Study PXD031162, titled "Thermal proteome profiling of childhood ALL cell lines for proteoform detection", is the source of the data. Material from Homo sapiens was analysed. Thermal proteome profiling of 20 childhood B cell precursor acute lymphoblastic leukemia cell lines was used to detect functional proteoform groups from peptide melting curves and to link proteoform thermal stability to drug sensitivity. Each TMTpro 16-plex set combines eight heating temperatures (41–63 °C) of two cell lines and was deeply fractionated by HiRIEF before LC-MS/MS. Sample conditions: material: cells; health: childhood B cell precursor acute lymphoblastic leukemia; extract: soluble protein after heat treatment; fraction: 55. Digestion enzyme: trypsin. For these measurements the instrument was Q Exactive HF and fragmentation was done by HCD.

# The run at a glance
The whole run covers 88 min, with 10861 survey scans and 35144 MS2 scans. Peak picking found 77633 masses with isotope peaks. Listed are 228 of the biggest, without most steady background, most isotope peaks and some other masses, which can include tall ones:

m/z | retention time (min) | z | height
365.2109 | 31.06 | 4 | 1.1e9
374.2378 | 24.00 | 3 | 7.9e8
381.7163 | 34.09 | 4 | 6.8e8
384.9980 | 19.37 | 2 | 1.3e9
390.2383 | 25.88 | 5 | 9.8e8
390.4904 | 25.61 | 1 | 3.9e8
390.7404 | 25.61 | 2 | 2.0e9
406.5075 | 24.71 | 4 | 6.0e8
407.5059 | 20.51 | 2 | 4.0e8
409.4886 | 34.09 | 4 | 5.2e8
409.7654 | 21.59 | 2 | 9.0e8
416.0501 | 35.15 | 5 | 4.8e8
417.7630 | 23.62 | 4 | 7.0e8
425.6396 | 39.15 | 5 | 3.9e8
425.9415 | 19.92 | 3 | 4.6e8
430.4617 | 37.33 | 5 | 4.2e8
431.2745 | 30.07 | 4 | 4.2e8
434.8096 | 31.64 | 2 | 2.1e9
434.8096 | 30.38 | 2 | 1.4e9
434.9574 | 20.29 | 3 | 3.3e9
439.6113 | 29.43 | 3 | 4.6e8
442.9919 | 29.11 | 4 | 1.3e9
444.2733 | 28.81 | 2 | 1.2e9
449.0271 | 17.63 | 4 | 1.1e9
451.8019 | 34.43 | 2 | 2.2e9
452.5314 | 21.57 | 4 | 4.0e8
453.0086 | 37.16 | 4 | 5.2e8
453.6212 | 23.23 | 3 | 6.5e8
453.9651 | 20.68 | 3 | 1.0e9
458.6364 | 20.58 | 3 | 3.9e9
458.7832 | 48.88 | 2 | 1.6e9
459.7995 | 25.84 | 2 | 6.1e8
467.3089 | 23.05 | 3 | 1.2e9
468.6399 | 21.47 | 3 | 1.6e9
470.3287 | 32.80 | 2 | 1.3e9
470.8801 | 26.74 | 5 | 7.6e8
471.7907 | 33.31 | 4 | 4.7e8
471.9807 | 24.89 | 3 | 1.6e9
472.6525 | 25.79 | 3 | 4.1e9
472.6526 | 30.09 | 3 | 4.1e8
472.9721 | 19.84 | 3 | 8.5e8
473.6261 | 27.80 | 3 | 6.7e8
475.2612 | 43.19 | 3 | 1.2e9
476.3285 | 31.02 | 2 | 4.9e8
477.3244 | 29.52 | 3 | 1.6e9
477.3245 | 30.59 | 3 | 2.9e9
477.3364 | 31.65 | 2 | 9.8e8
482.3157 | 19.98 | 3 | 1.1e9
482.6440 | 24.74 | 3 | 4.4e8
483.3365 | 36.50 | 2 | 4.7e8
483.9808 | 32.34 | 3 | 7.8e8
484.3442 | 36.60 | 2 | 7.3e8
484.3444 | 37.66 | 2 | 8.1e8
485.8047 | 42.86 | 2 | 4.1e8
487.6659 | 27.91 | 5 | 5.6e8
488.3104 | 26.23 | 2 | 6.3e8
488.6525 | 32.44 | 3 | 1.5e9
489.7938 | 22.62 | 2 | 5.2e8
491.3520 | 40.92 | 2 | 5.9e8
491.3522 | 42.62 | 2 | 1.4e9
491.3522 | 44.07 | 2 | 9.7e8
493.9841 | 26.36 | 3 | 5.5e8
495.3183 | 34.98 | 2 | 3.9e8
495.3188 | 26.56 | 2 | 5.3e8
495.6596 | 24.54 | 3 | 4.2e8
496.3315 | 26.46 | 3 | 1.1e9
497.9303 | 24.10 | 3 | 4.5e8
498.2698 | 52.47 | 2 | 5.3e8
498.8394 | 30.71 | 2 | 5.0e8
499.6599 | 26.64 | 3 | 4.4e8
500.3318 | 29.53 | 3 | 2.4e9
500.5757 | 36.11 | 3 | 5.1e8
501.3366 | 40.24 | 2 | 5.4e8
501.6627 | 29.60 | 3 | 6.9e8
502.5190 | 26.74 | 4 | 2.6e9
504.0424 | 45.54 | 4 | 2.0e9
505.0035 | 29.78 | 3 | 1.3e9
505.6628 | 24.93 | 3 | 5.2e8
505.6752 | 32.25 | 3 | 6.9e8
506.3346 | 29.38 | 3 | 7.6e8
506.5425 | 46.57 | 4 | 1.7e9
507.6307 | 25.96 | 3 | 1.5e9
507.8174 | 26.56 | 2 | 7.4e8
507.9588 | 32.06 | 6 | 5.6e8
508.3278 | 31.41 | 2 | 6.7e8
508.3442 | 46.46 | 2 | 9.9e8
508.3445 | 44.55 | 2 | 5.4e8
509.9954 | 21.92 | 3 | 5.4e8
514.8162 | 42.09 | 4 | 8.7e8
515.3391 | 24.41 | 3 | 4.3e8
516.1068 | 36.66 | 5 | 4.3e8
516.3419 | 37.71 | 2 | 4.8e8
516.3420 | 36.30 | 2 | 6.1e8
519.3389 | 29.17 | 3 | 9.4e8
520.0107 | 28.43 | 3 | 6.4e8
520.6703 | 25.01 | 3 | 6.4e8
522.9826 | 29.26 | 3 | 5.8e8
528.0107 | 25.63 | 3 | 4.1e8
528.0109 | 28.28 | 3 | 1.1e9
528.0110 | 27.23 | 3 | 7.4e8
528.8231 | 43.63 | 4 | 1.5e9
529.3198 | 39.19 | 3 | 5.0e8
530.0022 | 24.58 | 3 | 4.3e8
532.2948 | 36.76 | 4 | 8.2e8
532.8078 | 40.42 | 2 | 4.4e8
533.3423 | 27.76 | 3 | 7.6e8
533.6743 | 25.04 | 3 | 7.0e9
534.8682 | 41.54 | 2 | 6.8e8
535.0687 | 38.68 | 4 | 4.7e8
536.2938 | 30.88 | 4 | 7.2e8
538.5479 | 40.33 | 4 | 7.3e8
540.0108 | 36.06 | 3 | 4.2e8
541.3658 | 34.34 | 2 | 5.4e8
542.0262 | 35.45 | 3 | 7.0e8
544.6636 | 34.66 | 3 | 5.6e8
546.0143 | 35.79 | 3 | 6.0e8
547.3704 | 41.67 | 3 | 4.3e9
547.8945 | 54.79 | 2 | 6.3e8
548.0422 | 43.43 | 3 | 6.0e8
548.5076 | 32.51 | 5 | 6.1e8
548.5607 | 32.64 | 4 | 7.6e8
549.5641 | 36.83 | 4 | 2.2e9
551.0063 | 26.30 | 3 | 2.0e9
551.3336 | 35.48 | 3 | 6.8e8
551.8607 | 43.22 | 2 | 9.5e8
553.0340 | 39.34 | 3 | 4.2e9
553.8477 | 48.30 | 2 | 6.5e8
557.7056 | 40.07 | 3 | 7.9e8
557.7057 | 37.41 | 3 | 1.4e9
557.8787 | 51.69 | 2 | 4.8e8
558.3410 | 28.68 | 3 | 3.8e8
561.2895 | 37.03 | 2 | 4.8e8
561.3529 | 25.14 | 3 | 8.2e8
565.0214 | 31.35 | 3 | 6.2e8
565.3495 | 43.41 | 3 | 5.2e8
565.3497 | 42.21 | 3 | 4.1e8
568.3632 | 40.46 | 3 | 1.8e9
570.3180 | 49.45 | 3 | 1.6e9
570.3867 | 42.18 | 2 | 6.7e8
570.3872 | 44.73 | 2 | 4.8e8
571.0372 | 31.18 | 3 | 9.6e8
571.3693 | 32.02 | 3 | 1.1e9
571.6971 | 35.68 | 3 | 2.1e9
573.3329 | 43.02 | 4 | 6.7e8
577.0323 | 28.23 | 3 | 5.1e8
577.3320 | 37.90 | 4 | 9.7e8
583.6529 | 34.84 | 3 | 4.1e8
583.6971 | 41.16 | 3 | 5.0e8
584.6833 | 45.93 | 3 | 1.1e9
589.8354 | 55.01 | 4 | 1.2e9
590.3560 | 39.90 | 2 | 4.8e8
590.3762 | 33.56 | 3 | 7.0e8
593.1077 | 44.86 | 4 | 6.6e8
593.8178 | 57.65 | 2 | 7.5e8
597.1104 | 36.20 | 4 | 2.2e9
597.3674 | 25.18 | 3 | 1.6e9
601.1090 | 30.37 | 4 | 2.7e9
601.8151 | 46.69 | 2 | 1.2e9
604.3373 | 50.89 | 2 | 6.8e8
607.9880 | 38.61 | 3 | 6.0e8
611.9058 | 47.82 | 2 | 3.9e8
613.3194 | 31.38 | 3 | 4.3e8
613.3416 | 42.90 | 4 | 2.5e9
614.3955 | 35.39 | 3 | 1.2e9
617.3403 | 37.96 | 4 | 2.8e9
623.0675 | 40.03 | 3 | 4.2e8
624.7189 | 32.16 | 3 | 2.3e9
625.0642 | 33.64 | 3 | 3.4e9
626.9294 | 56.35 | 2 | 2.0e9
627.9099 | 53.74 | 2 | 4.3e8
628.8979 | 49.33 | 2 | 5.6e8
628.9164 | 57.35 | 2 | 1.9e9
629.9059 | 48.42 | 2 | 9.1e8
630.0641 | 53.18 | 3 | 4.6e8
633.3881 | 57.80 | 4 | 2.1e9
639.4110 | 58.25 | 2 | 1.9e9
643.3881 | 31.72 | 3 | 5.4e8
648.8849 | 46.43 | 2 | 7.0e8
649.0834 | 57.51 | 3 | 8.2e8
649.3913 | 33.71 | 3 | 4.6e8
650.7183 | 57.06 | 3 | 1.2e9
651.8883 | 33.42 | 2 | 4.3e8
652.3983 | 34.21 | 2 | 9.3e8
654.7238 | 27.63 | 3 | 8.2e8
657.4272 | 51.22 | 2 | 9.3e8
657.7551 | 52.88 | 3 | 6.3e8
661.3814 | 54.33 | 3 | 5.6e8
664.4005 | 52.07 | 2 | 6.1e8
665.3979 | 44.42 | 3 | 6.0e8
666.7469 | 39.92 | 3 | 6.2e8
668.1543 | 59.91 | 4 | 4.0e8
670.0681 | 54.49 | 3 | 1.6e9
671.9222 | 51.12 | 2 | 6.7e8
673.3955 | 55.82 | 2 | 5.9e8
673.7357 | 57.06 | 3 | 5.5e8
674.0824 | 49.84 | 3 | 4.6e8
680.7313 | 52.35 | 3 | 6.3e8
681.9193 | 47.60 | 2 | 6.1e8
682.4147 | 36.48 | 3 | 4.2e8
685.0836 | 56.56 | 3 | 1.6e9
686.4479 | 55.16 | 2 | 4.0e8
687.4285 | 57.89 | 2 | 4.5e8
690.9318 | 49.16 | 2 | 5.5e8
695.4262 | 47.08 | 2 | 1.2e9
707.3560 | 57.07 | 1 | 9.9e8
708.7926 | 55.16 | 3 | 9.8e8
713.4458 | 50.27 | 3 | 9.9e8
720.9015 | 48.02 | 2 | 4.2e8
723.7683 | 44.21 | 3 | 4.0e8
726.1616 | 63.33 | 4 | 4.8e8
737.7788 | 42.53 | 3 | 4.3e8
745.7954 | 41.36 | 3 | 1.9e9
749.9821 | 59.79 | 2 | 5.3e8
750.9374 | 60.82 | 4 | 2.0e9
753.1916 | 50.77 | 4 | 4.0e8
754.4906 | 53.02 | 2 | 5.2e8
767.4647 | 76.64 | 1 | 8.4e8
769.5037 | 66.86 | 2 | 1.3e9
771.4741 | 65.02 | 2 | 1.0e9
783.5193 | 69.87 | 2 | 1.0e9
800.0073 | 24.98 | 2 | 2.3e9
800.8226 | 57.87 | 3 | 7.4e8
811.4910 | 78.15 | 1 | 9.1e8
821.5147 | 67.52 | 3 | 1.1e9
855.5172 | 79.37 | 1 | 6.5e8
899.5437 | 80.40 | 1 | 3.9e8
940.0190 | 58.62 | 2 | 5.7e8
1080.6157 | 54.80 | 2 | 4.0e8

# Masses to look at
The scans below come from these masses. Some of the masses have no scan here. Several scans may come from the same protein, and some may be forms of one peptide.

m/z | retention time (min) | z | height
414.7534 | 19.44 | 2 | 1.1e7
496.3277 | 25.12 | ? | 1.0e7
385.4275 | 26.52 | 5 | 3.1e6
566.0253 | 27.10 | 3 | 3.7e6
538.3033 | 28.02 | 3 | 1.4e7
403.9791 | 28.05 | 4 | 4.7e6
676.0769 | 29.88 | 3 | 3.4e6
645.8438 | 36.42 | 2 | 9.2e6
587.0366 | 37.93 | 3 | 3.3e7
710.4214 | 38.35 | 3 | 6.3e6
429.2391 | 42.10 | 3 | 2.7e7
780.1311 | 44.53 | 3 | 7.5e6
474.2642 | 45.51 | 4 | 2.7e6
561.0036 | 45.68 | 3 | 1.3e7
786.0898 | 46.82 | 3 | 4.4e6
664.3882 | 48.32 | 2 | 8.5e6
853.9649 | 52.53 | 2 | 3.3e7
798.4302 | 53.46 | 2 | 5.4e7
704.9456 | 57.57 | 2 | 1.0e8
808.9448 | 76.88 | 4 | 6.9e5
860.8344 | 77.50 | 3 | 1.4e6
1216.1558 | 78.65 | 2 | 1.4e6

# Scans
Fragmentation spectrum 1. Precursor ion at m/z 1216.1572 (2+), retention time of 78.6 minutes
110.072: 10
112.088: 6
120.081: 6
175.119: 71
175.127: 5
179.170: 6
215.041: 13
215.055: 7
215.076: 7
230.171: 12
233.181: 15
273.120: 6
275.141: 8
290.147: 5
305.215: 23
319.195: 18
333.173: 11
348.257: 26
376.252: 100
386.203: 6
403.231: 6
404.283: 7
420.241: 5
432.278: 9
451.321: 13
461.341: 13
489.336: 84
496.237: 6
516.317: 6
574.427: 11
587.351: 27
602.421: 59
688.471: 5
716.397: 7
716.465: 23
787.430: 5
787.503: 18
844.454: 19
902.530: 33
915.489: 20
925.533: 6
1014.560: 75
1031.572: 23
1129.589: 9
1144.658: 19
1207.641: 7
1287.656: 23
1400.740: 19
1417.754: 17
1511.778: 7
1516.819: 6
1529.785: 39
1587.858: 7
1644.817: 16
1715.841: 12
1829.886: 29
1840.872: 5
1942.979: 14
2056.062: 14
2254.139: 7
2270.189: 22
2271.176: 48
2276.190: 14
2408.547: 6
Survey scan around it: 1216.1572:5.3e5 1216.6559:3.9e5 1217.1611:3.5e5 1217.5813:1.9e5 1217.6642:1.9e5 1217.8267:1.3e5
Matched peaks: 175.119 = y1 +R, 290.147 = y2 +D, 403.231 = y3 +L, 516.317 = y4 +L, 587.351 = y5 +A, 716.397 = y6 +E, 787.430 = y7 +A, 844.454 = y8 +G, 915.489 = y9 +A, 1014.560 = y10 +V, 1129.589 = y11 +D, 1287.656 = y13 +AS, 1400.740 = y14 +L, 1529.785 = y15 +E, 1644.817 = y16 +D, 1715.841 = y17 +A, 1829.886 = y18 +N, 1942.979 = y19 +I, 2056.062 = y20 +L, 376.252 = b1 +(tmtpro)-A, 489.336 = b2 +L, 602.421 = b3 +I, 716.465 = b4 +N, 787.503 = b5 +A, 902.530 = b6 +D, 1031.572 = b7 +E, 1144.658 = b8 +L, 1417.754 = b11 +ASD, 1516.819 = b12 +V, 1587.858 = b13 +A, 273.120 = y2-NH3, 386.203 = y3-NH3, 1511.778 = y15-H2O, 348.257 = a1, 461.341 = a2, 574.427 = a3, 688.471 = a4, 1207.641 = precursor-NH3++, 112.088 = R-NH3 immonium, 305.215 = intact tag
Interpretation: (tmtpro)-ALINADELASDVAGAEALLDR [99%]
Source protein: Spectrin alpha chain, non-erythrocytic 1 (SPTAN1, Q13813)

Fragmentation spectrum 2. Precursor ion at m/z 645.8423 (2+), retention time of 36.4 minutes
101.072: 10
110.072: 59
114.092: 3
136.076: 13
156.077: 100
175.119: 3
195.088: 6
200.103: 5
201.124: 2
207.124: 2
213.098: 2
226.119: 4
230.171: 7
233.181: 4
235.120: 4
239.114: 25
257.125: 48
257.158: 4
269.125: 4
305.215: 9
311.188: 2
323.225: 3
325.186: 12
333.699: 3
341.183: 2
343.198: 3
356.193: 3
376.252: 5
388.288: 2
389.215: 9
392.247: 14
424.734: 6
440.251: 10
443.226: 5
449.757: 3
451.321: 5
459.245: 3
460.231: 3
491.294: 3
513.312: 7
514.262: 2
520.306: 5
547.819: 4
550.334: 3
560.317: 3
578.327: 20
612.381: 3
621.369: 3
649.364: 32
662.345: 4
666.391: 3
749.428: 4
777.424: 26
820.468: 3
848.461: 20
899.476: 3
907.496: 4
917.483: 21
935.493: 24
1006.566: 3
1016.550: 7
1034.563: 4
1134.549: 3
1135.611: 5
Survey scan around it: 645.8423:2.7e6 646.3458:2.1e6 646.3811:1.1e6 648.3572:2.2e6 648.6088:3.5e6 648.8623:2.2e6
Matched peaks: 156.077 = y1 +H, 257.125 = y2 +T, 356.193 = y3 +V, 443.226 = y4 +S, 514.262 = y5 +A, 392.247 = b1 +(tmtpro)-S, 578.327 = b2 +W, 649.364 = b3 +A, 777.424 = b4 +Q, 848.461 = b5 +A, 935.493 = b6 +S, 1034.563 = b7 +V, 1135.611 = b8 +T, 239.114 = y2-H2O, 560.317 = b2-H2O, 917.483 = b6-H2O, 1016.550 = b7-H2O, 550.334 = a2, 621.369 = a3, 749.428 = a4, 820.468 = a5, 907.496 = a6, 1006.566 = a7, 200.103 = internal-AQ, 201.124 = internal-VT, 101.072 = Q immonium, 110.072 = H immonium, 305.215 = intact tag
Interpretation: (tmtpro)-SWAQASVTH [99%]
Source protein: Protein PRRC2A (PRRC2A, P48634)

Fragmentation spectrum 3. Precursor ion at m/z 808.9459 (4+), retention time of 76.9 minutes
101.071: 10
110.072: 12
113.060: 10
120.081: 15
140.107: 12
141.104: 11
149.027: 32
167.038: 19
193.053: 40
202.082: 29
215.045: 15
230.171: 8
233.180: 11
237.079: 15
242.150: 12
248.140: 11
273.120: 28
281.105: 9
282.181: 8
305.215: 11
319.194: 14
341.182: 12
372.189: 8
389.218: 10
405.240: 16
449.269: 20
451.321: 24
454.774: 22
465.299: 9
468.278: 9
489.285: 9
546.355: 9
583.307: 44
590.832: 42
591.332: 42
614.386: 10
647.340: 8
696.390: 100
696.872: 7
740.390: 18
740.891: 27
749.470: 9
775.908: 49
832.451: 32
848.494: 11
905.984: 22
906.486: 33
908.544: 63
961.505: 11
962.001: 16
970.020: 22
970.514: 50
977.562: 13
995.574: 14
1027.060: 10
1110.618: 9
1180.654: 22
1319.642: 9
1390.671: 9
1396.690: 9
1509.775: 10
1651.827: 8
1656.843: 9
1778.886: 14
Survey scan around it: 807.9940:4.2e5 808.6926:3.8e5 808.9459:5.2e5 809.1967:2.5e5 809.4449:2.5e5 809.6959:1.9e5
Matched peaks: 451.321 = y1 +K(tmtpro), 614.386 = y2 +Y, 848.494 = y4 +PH, 647.340 = y7++ +C(cam)ER, 696.872 = y8++ +V, 740.390 = y9++ +S, 775.908 = y10++ +A, 832.451 = y11++ +L, 905.984 = y12++ +F, 970.020 = y13++ +Q, 468.278 = b1 +(tmtpro)-Y, 583.307 = b2 +D, 696.390 = b3 +L, 908.544 = b5 +LV, 995.574 = b6 +S, 1180.654 = b8 +NA, 961.505 = y13-NH3++, 977.562 = b6-H2O, 202.082 = internal-SN, 242.150 = internal-IQ, 273.120 = internal-SNA, 372.189 = internal-VSNA, 389.218 = internal-IQF, 101.071 = Q immonium, 110.072 = H immonium, 120.081 = F immonium, 305.215 = intact tag, 740.891 = y9++ isotope, 906.486 = y12++ isotope, 962.001 = y13-NH3++ isotope, 970.514 = y13++ isotope
Interpretation: (tmtpro)-YDLLVSNAIQFLASVC(cam)ERPHYK(tmtpro) picked at isotope +1 [99%]
Source protein: Exportin-2 (CSE1L, P55060)

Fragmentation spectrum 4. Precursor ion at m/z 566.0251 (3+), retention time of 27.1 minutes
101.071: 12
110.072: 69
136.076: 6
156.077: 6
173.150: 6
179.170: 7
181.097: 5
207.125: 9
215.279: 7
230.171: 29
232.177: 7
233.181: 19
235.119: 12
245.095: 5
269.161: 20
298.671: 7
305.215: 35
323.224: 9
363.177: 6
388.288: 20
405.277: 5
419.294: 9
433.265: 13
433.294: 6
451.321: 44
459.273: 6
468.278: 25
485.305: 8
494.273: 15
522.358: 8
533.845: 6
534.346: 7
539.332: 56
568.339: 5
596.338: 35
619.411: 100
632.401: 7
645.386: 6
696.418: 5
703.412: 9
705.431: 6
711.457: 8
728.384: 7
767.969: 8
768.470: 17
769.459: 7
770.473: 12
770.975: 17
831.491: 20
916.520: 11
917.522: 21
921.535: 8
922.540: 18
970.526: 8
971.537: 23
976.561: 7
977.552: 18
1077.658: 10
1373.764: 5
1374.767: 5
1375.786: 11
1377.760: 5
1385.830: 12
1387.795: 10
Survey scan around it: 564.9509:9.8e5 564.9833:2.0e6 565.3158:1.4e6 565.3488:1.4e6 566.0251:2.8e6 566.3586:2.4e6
Matched peaks: 451.321 = y1 +K(tmtpro), 522.358 = y2 +A, 619.411 = y3 +P, 831.491 = y5 +PD, 632.401 = y6++ +K(tmtpro), 433.294 = b2++ +(tmtpro)-QK(tmtpro), 1077.658 = b4 +PD, 539.332 = b4++, 405.277 = a1, 101.071 = Q immonium, 305.215 = intact tag
Interpretation: (tmtpro)-QK(tmtpro)PDPAK(tmtpro) [98%]
Source protein: DNA topoisomerase 2-alpha (TOP2A, P11388)

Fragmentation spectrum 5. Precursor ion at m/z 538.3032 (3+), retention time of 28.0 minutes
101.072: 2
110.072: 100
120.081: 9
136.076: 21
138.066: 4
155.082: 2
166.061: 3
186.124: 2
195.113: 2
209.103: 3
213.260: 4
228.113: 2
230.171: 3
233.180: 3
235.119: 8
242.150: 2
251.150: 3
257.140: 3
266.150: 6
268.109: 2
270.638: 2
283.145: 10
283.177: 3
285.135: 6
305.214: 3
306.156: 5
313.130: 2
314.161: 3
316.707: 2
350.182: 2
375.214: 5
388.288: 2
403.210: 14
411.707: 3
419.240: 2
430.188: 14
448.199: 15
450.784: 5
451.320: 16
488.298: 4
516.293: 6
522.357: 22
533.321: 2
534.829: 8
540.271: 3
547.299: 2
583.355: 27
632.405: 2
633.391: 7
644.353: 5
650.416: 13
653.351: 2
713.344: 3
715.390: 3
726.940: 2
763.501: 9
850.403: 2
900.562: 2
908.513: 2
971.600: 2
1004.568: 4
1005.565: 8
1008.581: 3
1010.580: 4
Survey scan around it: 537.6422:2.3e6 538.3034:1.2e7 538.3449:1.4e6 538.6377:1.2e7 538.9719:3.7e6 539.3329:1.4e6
Matched peaks: 451.320 = y1 +K(tmtpro), 522.357 = y2 +A, 650.416 = y3 +Q, 763.501 = y4 +L, 900.562 = y5 +H, 450.784 = y5++, 971.600 = y6 +A, 534.829 = y7++ +P, 583.355 = y8++ +P, 448.199 = b3 +YFH, 713.344 = b6 +PPA, 850.403 = b7 +H, 632.405 = y3-H2O, 633.391 = y3-NH3, 430.188 = b3-H2O, 283.145 = a2, 195.113 = internal-PP, 209.103 = internal-AH, 235.119 = internal-HP, 242.150 = internal-LQ, 251.150 = internal-HL, 257.140 = internal-FH-CO, 266.150 = internal-PPA, 285.135 = internal-FH, 306.156 = internal-PAH, 403.210 = internal-HPPA, 419.240 = internal-PAHL, 516.293 = internal-PPAHL, 547.299 = internal-PAHLQ, 644.353 = internal-PPAHLQ, 101.072 = Q immonium, 110.072 = H immonium, 120.081 = F immonium, 136.076 = Y immonium, 305.214 = intact tag
Interpretation: YFHPPAHLQAK(tmtpro) [99%]
Source protein: Isoform 2 of Muscleblind-like protein 1 (MBNL1, Q9NR56-2) (or a close relative)

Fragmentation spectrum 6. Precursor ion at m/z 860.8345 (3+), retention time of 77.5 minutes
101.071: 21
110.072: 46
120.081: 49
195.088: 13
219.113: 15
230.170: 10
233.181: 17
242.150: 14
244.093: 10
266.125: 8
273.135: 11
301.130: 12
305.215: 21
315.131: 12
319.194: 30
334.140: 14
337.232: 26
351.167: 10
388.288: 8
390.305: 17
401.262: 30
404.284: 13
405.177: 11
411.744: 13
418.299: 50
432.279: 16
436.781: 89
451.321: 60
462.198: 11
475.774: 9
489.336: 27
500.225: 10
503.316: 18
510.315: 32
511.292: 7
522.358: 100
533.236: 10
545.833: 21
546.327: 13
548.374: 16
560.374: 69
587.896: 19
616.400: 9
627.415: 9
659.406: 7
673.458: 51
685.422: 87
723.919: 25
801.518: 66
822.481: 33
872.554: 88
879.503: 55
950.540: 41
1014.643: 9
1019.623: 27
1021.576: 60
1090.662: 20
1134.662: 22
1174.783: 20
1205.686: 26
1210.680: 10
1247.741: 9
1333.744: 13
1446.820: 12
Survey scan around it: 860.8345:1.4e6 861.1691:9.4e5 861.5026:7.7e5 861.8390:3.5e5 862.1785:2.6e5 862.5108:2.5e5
Matched peaks: 451.321 = y1 +K(tmtpro), 522.358 = y2 +A, 685.422 = y3 +Y, 822.481 = y4 +H, 411.744 = y4++, 879.503 = y5 +G, 950.540 = y6 +A, 475.774 = y6++, 1021.576 = y7 +A, 511.292 = y7++, 1134.662 = y8 +I, 1247.741 = y9 +L, 418.299 = b1 +(tmtpro)-I, 489.336 = b2 +A, 560.374 = b3 +A, 673.458 = b4 +L, 801.518 = b5 +Q, 872.554 = b6 +A, 1019.623 = b7 +F, 1090.662 = b8 +A, 1205.686 = b9 +D, 1333.744 = b10 +Q, 1446.820 = b11 +L, 390.305 = a1, 195.088 = internal-GH, 219.113 = internal-AF, 242.150 = internal-LQ, 244.093 = internal-DQ, 266.125 = internal-AGH, 273.135 = internal-HY-CO, 301.130 = internal-HY, 315.131 = internal-ADQ, 334.140 = internal-FAD, 405.177 = internal-AFAD, 462.198 = internal-FADQ, 101.071 = Q immonium, 110.072 = H immonium, 120.081 = F immonium, 305.215 = intact tag
Interpretation: (tmtpro)-IAALQAFADQLIAAGHYAK(tmtpro) [99%]
Source protein: Spectrin alpha chain, non-erythrocytic 1 (SPTAN1, Q13813)

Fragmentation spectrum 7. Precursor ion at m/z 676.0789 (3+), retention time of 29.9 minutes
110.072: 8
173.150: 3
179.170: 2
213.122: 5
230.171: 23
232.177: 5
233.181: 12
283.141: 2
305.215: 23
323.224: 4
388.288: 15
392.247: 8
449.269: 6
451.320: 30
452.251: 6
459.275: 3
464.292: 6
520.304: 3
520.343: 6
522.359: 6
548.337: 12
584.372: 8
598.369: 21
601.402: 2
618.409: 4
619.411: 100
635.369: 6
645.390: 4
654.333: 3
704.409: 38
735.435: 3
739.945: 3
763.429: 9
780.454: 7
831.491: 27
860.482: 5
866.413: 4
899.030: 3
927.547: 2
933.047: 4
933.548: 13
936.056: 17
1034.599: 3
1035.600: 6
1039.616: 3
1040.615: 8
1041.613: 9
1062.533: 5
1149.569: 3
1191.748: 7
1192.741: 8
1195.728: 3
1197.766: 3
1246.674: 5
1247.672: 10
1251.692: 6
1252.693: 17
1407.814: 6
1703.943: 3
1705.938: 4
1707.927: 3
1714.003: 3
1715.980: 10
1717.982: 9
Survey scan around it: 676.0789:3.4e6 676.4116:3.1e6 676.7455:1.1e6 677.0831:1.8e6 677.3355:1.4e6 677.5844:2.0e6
Against scan 4, this peptide measures about 330.16 Da heavier. The peaks in common include scan 4's y1, y2, y3 and y5. Moved by the same mass, divided by the ion's charge: scan 4's b2++ to 598.369 (b6++ here), b4 to 1407.814 (b8 here), b4++ to 704.409 (b8++ here).
Matched peaks: 451.320 = y1 +K(tmtpro), 522.359 = y2 +A, 619.411 = y3 +P, 831.491 = y5 +PD, 739.945 = y8++ +SQK(tmtpro), 392.247 = b1 +(tmtpro)-S, 449.269 = b2 +G, 548.337 = b3 +V, 635.369 = b4 +S, 763.429 = b5 +Q, 1195.728 = b6 +K(tmtpro), 598.369 = b6++, 1407.814 = b8 +PD, 704.409 = b8++, 601.402 = y3-H2O, 520.343 = a3, 735.435 = a5, 645.390 = internal-K(tmtpro)PD, 305.215 = intact tag
Interpretation: (tmtpro)-SGVSQK(tmtpro)PDPAK(tmtpro) [99%]
Source protein: DNA topoisomerase 2-alpha (TOP2A, P11388)

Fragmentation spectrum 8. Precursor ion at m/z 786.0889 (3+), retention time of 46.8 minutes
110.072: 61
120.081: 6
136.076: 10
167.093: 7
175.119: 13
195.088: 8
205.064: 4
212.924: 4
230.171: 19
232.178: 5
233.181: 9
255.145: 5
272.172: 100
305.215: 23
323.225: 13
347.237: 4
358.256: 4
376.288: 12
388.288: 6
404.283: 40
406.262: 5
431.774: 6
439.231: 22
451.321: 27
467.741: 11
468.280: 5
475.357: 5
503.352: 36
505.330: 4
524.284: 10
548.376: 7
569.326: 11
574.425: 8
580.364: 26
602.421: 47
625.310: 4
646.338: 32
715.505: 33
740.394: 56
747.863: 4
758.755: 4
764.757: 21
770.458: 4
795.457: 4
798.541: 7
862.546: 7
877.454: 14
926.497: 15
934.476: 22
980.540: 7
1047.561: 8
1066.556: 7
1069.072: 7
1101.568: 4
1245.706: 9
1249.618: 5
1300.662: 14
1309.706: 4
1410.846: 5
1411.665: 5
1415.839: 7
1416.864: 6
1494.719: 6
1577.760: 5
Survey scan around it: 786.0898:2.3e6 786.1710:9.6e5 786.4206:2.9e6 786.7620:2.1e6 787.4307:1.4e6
Matched peaks: 451.321 = y1 +K(tmtpro), 580.364 = y2 +E, 740.394 = y3 +C(cam), 877.454 = y4 +H, 439.231 = y4++, 934.476 = y5 +G, 467.741 = y5++, 1047.561 = y6 +L, 524.284 = y6++, 1249.618 = y8 +SD, 625.310 = y8++, 1494.719 = y11 +GST, 747.863 = y11++, 404.283 = b1 +(tmtpro)-V, 503.352 = b2 +V, 602.421 = b3 +V, 715.505 = b4 +L, 862.546 = b5 +M(ox), 1309.706 = b10, 1577.760 = y12-CH4SO, 798.541 = b5-CH4SO, 1245.706 = b10-CH4SO, 376.288 = a1, 475.357 = a2, 574.425 = a3, 764.757 = precursor-CH4SO+++, 167.093 = internal-GH-CO, 195.088 = internal-GH, 205.064 = internal-M(ox)G, 110.072 = H immonium, 305.215 = intact tag
Interpretation: (tmtpro)-VVVLM(ox)GSTSDLGHC(cam)EK(tmtpro) [99%]
Source protein: Bifunctional phosphoribosylaminoimidazole carboxylase/phosphoribosylaminoimidazole succinocarboxamide synthetase (PAICS, P22234)

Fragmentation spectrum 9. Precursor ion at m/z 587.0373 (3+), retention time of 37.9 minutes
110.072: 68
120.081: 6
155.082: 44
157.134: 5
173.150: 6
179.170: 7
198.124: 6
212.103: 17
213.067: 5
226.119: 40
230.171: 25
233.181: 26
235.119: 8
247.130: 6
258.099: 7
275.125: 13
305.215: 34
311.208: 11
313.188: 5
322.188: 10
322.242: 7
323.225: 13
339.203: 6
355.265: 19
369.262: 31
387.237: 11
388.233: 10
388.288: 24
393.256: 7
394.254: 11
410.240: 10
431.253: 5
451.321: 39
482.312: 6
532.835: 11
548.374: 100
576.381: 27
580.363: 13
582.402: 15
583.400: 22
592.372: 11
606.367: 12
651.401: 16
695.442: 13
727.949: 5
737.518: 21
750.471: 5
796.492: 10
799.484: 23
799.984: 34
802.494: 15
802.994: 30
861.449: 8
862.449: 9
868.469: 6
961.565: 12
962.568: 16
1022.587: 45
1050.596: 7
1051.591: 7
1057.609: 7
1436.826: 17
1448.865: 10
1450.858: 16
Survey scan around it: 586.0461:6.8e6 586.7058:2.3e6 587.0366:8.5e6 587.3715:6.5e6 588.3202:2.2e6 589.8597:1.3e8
Matched peaks: 451.321 = y1 +K(tmtpro), 548.374 = y2 +P, 695.442 = y3 +F, 796.492 = y4 +T, 1022.587 = y6 +PE, 737.518 = b1 +(tmtpro)-K(tmtpro), 369.262 = b1++, 482.312 = b3++ +PE, 532.835 = b4++ +T, 606.367 = b5++ +F, 120.081 = F immonium, 305.215 = intact tag
Interpretation: (tmtpro)-K(tmtpro)PETFPK(tmtpro) [98%]
Source protein: Tripartite motif-containing protein 5 (TRIM5, Q9C035)

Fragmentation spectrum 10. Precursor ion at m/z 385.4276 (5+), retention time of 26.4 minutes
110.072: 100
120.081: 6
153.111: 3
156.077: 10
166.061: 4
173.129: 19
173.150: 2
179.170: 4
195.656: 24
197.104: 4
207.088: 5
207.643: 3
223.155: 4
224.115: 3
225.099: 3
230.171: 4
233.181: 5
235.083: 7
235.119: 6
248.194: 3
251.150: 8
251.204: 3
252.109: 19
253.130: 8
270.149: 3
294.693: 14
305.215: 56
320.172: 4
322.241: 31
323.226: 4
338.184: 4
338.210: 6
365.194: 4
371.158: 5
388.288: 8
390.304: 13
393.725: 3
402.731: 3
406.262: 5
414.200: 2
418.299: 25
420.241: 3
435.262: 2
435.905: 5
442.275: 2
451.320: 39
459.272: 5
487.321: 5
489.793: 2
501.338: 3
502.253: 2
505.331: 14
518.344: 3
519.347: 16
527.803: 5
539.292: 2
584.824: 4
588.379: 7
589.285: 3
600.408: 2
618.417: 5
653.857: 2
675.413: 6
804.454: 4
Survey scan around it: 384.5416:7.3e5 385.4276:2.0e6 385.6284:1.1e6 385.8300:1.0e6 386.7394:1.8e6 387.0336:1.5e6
Matched peaks: 451.320 = y1 +K(tmtpro), 588.379 = y2 +H, 294.693 = y2++, 675.413 = y3 +S, 338.210 = y3++, 804.454 = y4 +E, 402.731 = y4++, 459.272 = y5++ +L, 527.803 = y6++ +H, 584.824 = y7++ +N, 435.905 = y8+++ +H, 418.299 = b1 +(tmtpro)-I, 505.331 = b2 +S, 618.417 = b3 +L, 435.262 = b5++ +HN, 393.725 = y4-H2O++, 487.321 = b2-H2O, 600.408 = b3-H2O, 390.304 = a1, 197.104 = internal-SH-CO, 207.088 = internal-SH-H2O, 223.155 = internal-LH-CO, 224.115 = internal-HN-CO, 225.099 = internal-SH, 251.150 = internal-LH, 252.109 = internal-HN, 320.172 = internal-SLH-H2O, 338.184 = internal-SLH, 365.194 = internal-LHN, 502.253 = internal-LHNH, 110.072 = H immonium, 305.215 = intact tag
Interpretation: (tmtpro)-ISLHNHLESHK(tmtpro) [99%]
Source protein: Zinc finger Y-chromosomal protein (ZFY, P08048) (or a close relative)

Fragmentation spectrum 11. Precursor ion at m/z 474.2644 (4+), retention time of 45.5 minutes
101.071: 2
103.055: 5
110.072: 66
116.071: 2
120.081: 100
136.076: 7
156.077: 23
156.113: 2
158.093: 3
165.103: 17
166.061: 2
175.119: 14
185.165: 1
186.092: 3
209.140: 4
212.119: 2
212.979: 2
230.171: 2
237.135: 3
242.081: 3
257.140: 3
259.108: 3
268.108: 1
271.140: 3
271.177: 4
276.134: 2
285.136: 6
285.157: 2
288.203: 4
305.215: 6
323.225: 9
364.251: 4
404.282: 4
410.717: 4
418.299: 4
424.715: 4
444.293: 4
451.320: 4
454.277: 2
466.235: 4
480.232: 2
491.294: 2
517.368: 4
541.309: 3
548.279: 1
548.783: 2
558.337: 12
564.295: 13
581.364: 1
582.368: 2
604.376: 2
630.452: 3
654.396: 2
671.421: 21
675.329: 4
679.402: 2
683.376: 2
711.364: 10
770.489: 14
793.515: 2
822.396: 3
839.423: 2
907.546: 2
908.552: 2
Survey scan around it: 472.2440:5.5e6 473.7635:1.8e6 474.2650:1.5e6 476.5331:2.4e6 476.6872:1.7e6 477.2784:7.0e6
Matched peaks: 175.119 = y1 +R, 288.203 = y2 +L, 444.293 = y4 +GV, 558.337 = y5 +N, 671.421 = y6 +I, 770.489 = y7 +V, 907.546 = y8 +H, 454.277 = y8++, 839.423 = b5, 158.093 = y1-NH3, 271.177 = y2-NH3, 541.309 = y5-NH3, 654.396 = y6-NH3, 822.396 = b5-NH3, 209.140 = internal-HV-CO, 237.135 = internal-HV, 257.140 = internal-FH-CO, 271.140 = internal-NGV, 285.136 = internal-FH, 285.157 = internal-ING, 101.071 = Q immonium, 110.072 = H immonium, 120.081 = F immonium, 305.215 = intact tag, 908.552 = y8 isotope
Interpretation: (tmtpro)-FQSGDFHVINGVLR picked at isotope +1 [99%]
Source protein: Exportin-2 (CSE1L, P55060)

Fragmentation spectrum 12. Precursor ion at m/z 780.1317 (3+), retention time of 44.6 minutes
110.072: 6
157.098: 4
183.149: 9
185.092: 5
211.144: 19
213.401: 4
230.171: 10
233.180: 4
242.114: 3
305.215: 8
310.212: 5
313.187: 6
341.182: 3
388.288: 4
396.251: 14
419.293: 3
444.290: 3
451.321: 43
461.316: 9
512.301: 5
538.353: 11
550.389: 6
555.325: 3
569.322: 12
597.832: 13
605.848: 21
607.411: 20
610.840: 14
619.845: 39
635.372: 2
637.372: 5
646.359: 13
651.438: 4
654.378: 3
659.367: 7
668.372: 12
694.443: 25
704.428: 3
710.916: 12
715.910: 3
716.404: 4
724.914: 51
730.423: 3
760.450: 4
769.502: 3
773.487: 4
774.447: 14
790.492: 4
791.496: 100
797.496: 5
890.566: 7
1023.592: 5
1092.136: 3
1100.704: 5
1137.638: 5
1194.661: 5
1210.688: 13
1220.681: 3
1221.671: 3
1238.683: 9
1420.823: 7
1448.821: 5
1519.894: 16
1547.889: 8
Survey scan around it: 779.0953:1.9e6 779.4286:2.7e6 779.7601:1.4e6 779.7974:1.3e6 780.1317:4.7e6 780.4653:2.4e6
Matched peaks: 451.321 = y1 +K(tmtpro), 550.389 = y2 +V, 607.411 = y3 +G, 694.443 = y4 +S, 791.496 = y5 +P, 396.251 = y5++, 890.566 = y6 +V, 1100.704 = y8 +PL, 461.316 = b1 +(tmtpro)-R, 797.496 = b5, 1023.592 = b7 +PE, 512.301 = b7++, 1137.638 = b8 +N, 569.322 = b8++, 1238.683 = b9 +T, 619.845 = b9++, 668.372 = b10++ +P, 1448.821 = b11 +L, 724.914 = b11++, 1547.889 = b12 +V, 774.447 = b12++, 773.487 = y5-H2O, 1220.681 = b9-H2O, 610.840 = b9-H2O++, 659.367 = b10-H2O++, 715.910 = b11-H2O++, 716.404 = b11-NH3++, 769.502 = a5, 1210.688 = a9, 1420.823 = a11, 1519.894 = a12, 157.098 = internal-GV, 183.149 = internal-PL-CO, 185.092 = internal-PS, 211.144 = internal-PL, 242.114 = internal-PSG, 310.212 = internal-PLV, 341.182 = internal-VPSG, 305.215 = intact tag
Interpretation: (tmtpro)-RPPAAPENTPLVPSGVK(tmtpro) [99%]
Source protein: Protein PRRC2A (PRRC2A, P48634)

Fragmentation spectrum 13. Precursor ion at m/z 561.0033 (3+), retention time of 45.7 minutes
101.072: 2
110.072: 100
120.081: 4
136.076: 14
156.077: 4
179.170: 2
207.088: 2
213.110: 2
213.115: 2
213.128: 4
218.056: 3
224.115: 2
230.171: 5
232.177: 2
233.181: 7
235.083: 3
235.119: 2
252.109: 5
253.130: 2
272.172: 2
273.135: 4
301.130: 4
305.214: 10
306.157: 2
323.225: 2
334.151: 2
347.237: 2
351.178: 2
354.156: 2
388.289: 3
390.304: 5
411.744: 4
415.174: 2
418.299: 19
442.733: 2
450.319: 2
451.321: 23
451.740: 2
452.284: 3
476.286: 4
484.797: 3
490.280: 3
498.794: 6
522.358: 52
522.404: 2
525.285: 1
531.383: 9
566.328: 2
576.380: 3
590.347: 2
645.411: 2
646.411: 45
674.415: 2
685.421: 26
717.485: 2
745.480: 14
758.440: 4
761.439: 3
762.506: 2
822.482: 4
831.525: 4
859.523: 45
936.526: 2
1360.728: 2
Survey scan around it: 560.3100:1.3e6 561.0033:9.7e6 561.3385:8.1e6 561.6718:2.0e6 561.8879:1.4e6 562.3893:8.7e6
Matched peaks: 451.321 = y1 +K(tmtpro), 522.358 = y2 +A, 685.421 = y3 +Y, 822.482 = y4 +H, 411.744 = y4++, 936.526 = y5 +N, 418.299 = b1 +(tmtpro)-L, 531.383 = b2 +I, 646.411 = b3 +D, 745.480 = b4 +V, 859.523 = b5 +N, 498.794 = b6++ +H, 490.280 = b6-NH3++, 390.304 = a1, 717.485 = a4, 831.525 = a5, 224.115 = internal-NH-CO, 252.109 = internal-NH, 273.135 = internal-HY-CO, 301.130 = internal-HY, 351.178 = internal-VNH, 415.174 = internal-NHY, 110.072 = H immonium, 136.076 = Y immonium, 305.214 = intact tag
Interpretation: (tmtpro)-LIDVNHYAK(tmtpro) [99%]
Source protein: Spectrin alpha chain, non-erythrocytic 1 (SPTAN1, Q13813)

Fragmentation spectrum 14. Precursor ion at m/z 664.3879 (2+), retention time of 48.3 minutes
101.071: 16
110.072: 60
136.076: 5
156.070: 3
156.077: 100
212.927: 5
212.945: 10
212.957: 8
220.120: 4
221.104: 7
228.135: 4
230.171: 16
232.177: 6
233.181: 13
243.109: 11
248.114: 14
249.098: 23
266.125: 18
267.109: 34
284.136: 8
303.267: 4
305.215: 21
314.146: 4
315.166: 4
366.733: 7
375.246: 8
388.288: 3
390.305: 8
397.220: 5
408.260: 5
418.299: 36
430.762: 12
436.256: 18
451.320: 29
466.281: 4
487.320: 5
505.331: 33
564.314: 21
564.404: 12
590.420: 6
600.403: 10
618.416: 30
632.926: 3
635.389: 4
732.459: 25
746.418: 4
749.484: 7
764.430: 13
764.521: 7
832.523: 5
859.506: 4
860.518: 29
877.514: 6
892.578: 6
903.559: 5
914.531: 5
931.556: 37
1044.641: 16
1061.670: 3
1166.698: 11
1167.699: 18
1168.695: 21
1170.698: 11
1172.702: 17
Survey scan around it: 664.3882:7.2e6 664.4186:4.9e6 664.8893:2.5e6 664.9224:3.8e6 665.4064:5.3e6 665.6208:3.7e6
Matched peaks: 156.077 = y1 +H, 284.136 = y2 +Q, 397.220 = y3 +L, 418.299 = b1 +(tmtpro)-I, 505.331 = b2 +S, 618.416 = b3 +I, 732.459 = b4 +N, 860.518 = b5 +Q, 931.556 = b6 +A, 1044.641 = b7 +L, 1172.702 = b8 +Q, 266.125 = y2-H2O, 267.109 = y2-NH3, 487.320 = b2-H2O, 600.403 = b3-H2O, 914.531 = b6-NH3, 390.305 = a1, 590.420 = a3, 832.523 = a5, 903.559 = a6, 228.135 = internal-IN, 243.109 = internal-NQ, 314.146 = internal-NQA, 315.166 = internal-SIN, 101.071 = Q immonium, 110.072 = H immonium, 305.215 = intact tag
Interpretation: (tmtpro)-ISINQALQH [99%]
Source protein: Serine/threonine-protein kinase PRP4 homolog (PRP4K, Q13523)

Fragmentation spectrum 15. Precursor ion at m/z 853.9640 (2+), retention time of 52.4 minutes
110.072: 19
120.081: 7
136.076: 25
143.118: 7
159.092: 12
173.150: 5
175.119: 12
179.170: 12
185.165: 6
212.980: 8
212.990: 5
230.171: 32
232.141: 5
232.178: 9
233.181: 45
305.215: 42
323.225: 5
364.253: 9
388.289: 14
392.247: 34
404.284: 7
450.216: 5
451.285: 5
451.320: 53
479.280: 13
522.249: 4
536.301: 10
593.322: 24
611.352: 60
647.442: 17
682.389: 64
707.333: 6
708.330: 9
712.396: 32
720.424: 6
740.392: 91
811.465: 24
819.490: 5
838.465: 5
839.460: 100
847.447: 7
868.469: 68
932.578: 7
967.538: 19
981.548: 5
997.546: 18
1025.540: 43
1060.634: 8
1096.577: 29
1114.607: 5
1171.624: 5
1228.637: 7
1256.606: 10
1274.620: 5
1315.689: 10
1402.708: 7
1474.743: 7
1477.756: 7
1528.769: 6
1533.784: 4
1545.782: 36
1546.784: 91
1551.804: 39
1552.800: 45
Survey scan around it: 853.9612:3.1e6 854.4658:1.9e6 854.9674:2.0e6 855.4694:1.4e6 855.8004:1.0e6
Matched peaks: 451.320 = y1 +K(tmtpro), 611.352 = y2 +C(cam), 682.389 = y3 +A, 868.469 = y4 +W, 967.538 = y5 +V, 1114.607 = y6 +F, 1171.624 = y7 +G, 1315.689 = y9 +SG, 392.247 = b1 +(tmtpro)-S, 479.280 = b2 +S, 536.301 = b3 +G, 593.322 = b4 +G, 740.392 = b5 +F, 839.460 = b6 +V, 1025.540 = b7 +W, 1096.577 = b8 +A, 1256.606 = b9 +C(cam), 364.253 = a1, 451.285 = a2, 712.396 = a5, 811.465 = a6, 997.546 = a7, 120.081 = F immonium, 159.092 = W immonium, 305.215 = intact tag
Interpretation: (tmtpro)-SSGGFVWAC(cam)K(tmtpro) [99%]
Source protein: Isocitrate dehydrogenase [NADP], mitochondrial (IDH2, P48735)

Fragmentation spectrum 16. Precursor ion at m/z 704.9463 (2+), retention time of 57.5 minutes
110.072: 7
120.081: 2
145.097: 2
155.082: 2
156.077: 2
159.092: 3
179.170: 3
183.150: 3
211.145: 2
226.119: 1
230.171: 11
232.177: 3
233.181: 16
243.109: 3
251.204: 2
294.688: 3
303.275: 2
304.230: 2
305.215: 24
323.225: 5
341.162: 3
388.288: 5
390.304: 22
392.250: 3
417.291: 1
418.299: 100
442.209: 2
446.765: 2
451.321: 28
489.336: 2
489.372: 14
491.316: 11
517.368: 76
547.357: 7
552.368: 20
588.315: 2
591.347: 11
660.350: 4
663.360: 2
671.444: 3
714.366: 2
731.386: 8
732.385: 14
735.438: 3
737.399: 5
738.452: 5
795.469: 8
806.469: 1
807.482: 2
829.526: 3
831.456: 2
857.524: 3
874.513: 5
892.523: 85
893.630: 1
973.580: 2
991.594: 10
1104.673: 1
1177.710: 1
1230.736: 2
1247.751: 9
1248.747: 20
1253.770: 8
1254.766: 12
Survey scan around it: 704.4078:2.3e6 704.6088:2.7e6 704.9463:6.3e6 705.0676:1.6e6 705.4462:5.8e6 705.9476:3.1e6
Matched peaks: 451.321 = y1 +K(tmtpro), 552.368 = y2 +T, 738.452 = y3 +W, 795.469 = y4 +G, 892.523 = y5 +P, 446.765 = y5++, 991.594 = y6 +V, 418.299 = b1 +(tmtpro)-L, 517.368 = b2 +V, 671.444 = b4 +PG, 857.524 = b5 +W, 874.513 = y5-H2O, 973.580 = y6-H2O, 390.304 = a1, 489.372 = a2, 829.526 = a5, 155.082 = internal-PG, 341.162 = internal-PGW, 442.209 = internal-PGWT, 159.092 = W immonium, 305.215 = intact tag
Interpretation: (tmtpro)-LVPGWTK(tmtpro) [99%]
Source protein: Isocitrate dehydrogenase [NADP], mitochondrial (IDH2, P48735)

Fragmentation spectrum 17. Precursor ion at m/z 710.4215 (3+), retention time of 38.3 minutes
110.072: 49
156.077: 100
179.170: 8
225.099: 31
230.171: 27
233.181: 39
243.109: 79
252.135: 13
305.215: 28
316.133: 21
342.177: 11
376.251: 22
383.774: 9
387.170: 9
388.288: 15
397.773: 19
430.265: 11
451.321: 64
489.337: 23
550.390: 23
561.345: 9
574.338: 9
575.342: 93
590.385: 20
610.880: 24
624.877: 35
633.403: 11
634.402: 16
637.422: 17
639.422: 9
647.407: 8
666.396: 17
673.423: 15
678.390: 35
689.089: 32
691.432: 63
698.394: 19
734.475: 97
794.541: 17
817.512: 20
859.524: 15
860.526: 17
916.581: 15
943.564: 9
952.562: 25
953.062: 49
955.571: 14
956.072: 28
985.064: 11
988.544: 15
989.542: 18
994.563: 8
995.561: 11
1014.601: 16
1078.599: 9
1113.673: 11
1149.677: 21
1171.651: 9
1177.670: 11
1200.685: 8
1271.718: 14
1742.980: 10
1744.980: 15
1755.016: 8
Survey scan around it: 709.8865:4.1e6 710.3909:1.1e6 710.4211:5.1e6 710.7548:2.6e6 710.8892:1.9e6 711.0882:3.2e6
Matched peaks: 451.321 = y1 +K(tmtpro), 550.390 = y2 +V, 637.422 = y3 +S, 734.475 = y4 +P, 794.541 = b2 +(tmtpro)-GK(tmtpro), 397.773 = b2++, 1149.677 = b5 +PE(me)D, 575.342 = b5++, 624.877 = b6++ +V, 698.394 = b7++ +M(ox), 817.512 = y5-CH4SO, 916.581 = y6-CH4SO, 1271.718 = y9-CH4SO, 689.089 = precursor-CH4SO+++, 673.423 = internal-K(tmtpro)PE(me), 305.215 = intact tag
Interpretation: (tmtpro)-GK(tmtpro)PE(me)DVM(ox)PSVK(tmtpro) [55%]; (tmtpro)-GK(tmtpro)PED(me)VM(ox)PSVK(tmtpro) [30%]
Source protein: Ubiquitin domain-containing protein UBFD1 (UBFD1, O14562)

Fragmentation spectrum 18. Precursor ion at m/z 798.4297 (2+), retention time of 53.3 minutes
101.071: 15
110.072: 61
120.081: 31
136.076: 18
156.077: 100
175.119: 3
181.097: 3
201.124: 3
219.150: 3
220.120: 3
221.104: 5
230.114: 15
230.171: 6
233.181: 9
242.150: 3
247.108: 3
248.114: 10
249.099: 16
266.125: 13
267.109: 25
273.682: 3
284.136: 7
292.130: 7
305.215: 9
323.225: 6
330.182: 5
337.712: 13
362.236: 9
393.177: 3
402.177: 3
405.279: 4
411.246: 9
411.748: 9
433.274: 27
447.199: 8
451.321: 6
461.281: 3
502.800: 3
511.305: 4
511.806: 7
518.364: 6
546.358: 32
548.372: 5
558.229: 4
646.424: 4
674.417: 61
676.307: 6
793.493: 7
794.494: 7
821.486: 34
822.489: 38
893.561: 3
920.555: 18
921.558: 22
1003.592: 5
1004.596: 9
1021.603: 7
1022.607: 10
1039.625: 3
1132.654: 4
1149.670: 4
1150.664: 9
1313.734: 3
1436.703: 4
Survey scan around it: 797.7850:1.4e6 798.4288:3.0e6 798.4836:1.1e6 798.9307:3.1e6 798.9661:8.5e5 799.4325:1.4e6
Matched peaks: 156.077 = y1 +H, 284.136 = y2 +Q, 447.199 = y3 +Y, 676.307 = y5 +TQ, 362.236 = b1 +(tmtpro)-G, 433.274 = b2 +A, 546.358 = b3 +I, 674.417 = b4 +Q, 821.486 = b5 +F, 920.555 = b6 +V, 1021.603 = b7 +T, 1149.670 = b8 +Q, 266.125 = y2-H2O, 267.109 = y2-NH3, 558.229 = y4-NH3, 1003.592 = b7-H2O, 405.279 = a2, 518.364 = a3, 646.424 = a4, 793.493 = a5, 201.124 = internal-VT, 230.114 = internal-TQ, 242.150 = internal-IQ, 292.130 = internal-QY, 393.177 = internal-TQY, 101.071 = Q immonium, 110.072 = H immonium, 120.081 = F immonium, 136.076 = Y immonium, 305.215 = intact tag, 794.494 = a5 isotope
Interpretation: (tmtpro)-GAIQFVTQYQH [99%]
Source protein: Protein transport protein Sec23A (SEC23A, Q15436)

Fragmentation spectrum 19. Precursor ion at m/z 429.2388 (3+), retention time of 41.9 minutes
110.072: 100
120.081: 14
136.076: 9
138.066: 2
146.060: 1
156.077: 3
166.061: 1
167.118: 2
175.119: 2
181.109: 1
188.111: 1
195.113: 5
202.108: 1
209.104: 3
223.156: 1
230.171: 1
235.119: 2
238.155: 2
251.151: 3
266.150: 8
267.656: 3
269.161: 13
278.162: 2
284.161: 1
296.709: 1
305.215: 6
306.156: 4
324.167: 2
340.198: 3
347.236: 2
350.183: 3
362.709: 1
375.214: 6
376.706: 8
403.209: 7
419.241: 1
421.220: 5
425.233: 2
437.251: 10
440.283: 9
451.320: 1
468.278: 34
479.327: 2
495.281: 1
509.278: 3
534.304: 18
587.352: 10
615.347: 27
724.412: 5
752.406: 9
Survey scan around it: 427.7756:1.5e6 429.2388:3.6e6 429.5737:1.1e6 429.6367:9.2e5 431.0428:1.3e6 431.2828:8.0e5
Matched peaks: 269.161 = y2 +HL, 340.198 = y3 +A, 437.251 = y4 +P, 534.304 = y5 +P, 267.656 = y5++, 468.278 = b1 +(tmtpro)-Y, 615.347 = b2 +F, 752.406 = b3 +H, 376.706 = b3++, 425.233 = b4++ +P, 509.278 = b6++ +PA, 251.151 = y2-H2O, 419.241 = y4-H2O, 440.283 = a1, 587.352 = a2, 724.412 = a3, 167.118 = internal-PP-CO, 181.109 = internal-AH-CO, 195.113 = internal-PP, 209.104 = internal-AH, 235.119 = internal-HP, 266.150 = internal-PPA, 306.156 = internal-PAH, 403.209 = internal-HPPA, 110.072 = H immonium, 120.081 = F immonium, 136.076 = Y immonium, 305.215 = intact tag
Interpretation: (tmtpro)-YFHPPAHL [99%]
Source protein: Isoform 2 of Muscleblind-like protein 1 (MBNL1, Q9NR56-2) (or a close relative)

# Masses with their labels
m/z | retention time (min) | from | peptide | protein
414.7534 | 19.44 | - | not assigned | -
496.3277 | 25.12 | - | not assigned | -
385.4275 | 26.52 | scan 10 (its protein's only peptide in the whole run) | (tmtpro)-ISLHNHLESHK(tmtpro) | ZFY (or a close relative) (rests on one peptide)
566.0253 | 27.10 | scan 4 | (tmtpro)-QK(tmtpro)PDPAK(tmtpro) | TOP2A
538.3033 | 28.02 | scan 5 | YFHPPAHLQAK(tmtpro) | MBNL1 (or a close relative)
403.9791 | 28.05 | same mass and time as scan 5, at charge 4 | YFHPPAHLQAK(tmtpro) | MBNL1 (or a close relative)
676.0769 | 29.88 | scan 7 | (tmtpro)-SGVSQK(tmtpro)PDPAK(tmtpro) | TOP2A
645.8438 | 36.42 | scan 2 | (tmtpro)-SWAQASVTH | PRRC2A
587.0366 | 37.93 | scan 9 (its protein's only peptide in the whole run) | (tmtpro)-K(tmtpro)PETFPK(tmtpro) | TRIM5 (rests on one peptide)
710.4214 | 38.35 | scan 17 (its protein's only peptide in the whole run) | (tmtpro)-GK(tmtpro)PE(me)DVM(ox)PSVK(tmtpro) (site uncertain) | UBFD1 (rests on one peptide)
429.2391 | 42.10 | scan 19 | (tmtpro)-YFHPPAHL | MBNL1 (or a close relative)
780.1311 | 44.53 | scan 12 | (tmtpro)-RPPAAPENTPLVPSGVK(tmtpro) | PRRC2A
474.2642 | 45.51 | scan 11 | (tmtpro)-FQSGDFHVINGVLR picked at isotope +1 | CSE1L
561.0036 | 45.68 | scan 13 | (tmtpro)-LIDVNHYAK(tmtpro) | SPTAN1
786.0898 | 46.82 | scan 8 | (tmtpro)-VVVLM(ox)GSTSDLGHC(cam)EK(tmtpro) | PAICS
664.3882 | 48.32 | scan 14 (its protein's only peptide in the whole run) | (tmtpro)-ISINQALQH | PRP4K (rests on one peptide)
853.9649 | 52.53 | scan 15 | (tmtpro)-SSGGFVWAC(cam)K(tmtpro) | IDH2
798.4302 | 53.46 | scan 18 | (tmtpro)-GAIQFVTQYQH | SEC23A
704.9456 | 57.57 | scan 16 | (tmtpro)-LVPGWTK(tmtpro) | IDH2
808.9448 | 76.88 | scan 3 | (tmtpro)-YDLLVSNAIQFLASVC(cam)ERPHYK(tmtpro) picked at isotope +1 | CSE1L
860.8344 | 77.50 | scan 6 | (tmtpro)-IAALQAFADQLIAAGHYAK(tmtpro) | SPTAN1
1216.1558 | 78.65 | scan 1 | (tmtpro)-ALINADELASDVAGAEALLDR | SPTAN1

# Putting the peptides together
- Scans 1, 6 and 13: 3 peptides of Spectrin alpha chain, non-erythrocytic 1 (SPTAN1, Q13813). These scans cover residues 382-402, 638-646 and 1501-1519 of its 2472 residues.
- Scans 2 and 12: 2 peptides of Protein PRRC2A (PRRC2A, P48634). These scans cover residues 124-149 of its 2157 residues.
- Scans 3 and 11: 2 peptides of Exportin-2 (CSE1L, P55060). These scans cover residues 138-151 and 310-331 of its 971 residues.
- Scans 4 and 7: 2 peptides of DNA topoisomerase 2-alpha (TOP2A, P11388). These scans cover residues 1449-1459 of its 1531 residues.
- Scans 5 and 19: 2 peptides of Isoform 2 of Muscleblind-like protein 1 (MBNL1, Q9NR56-2). These scans cover residues 236-246 of its 370 residues. Each could also come from a close relative.
- Scans 15 and 16: 2 peptides of Isocitrate dehydrogenase [NADP], mitochondrial (IDH2, P48735). These scans cover residues 160-166 and 300-309 of its 452 residues.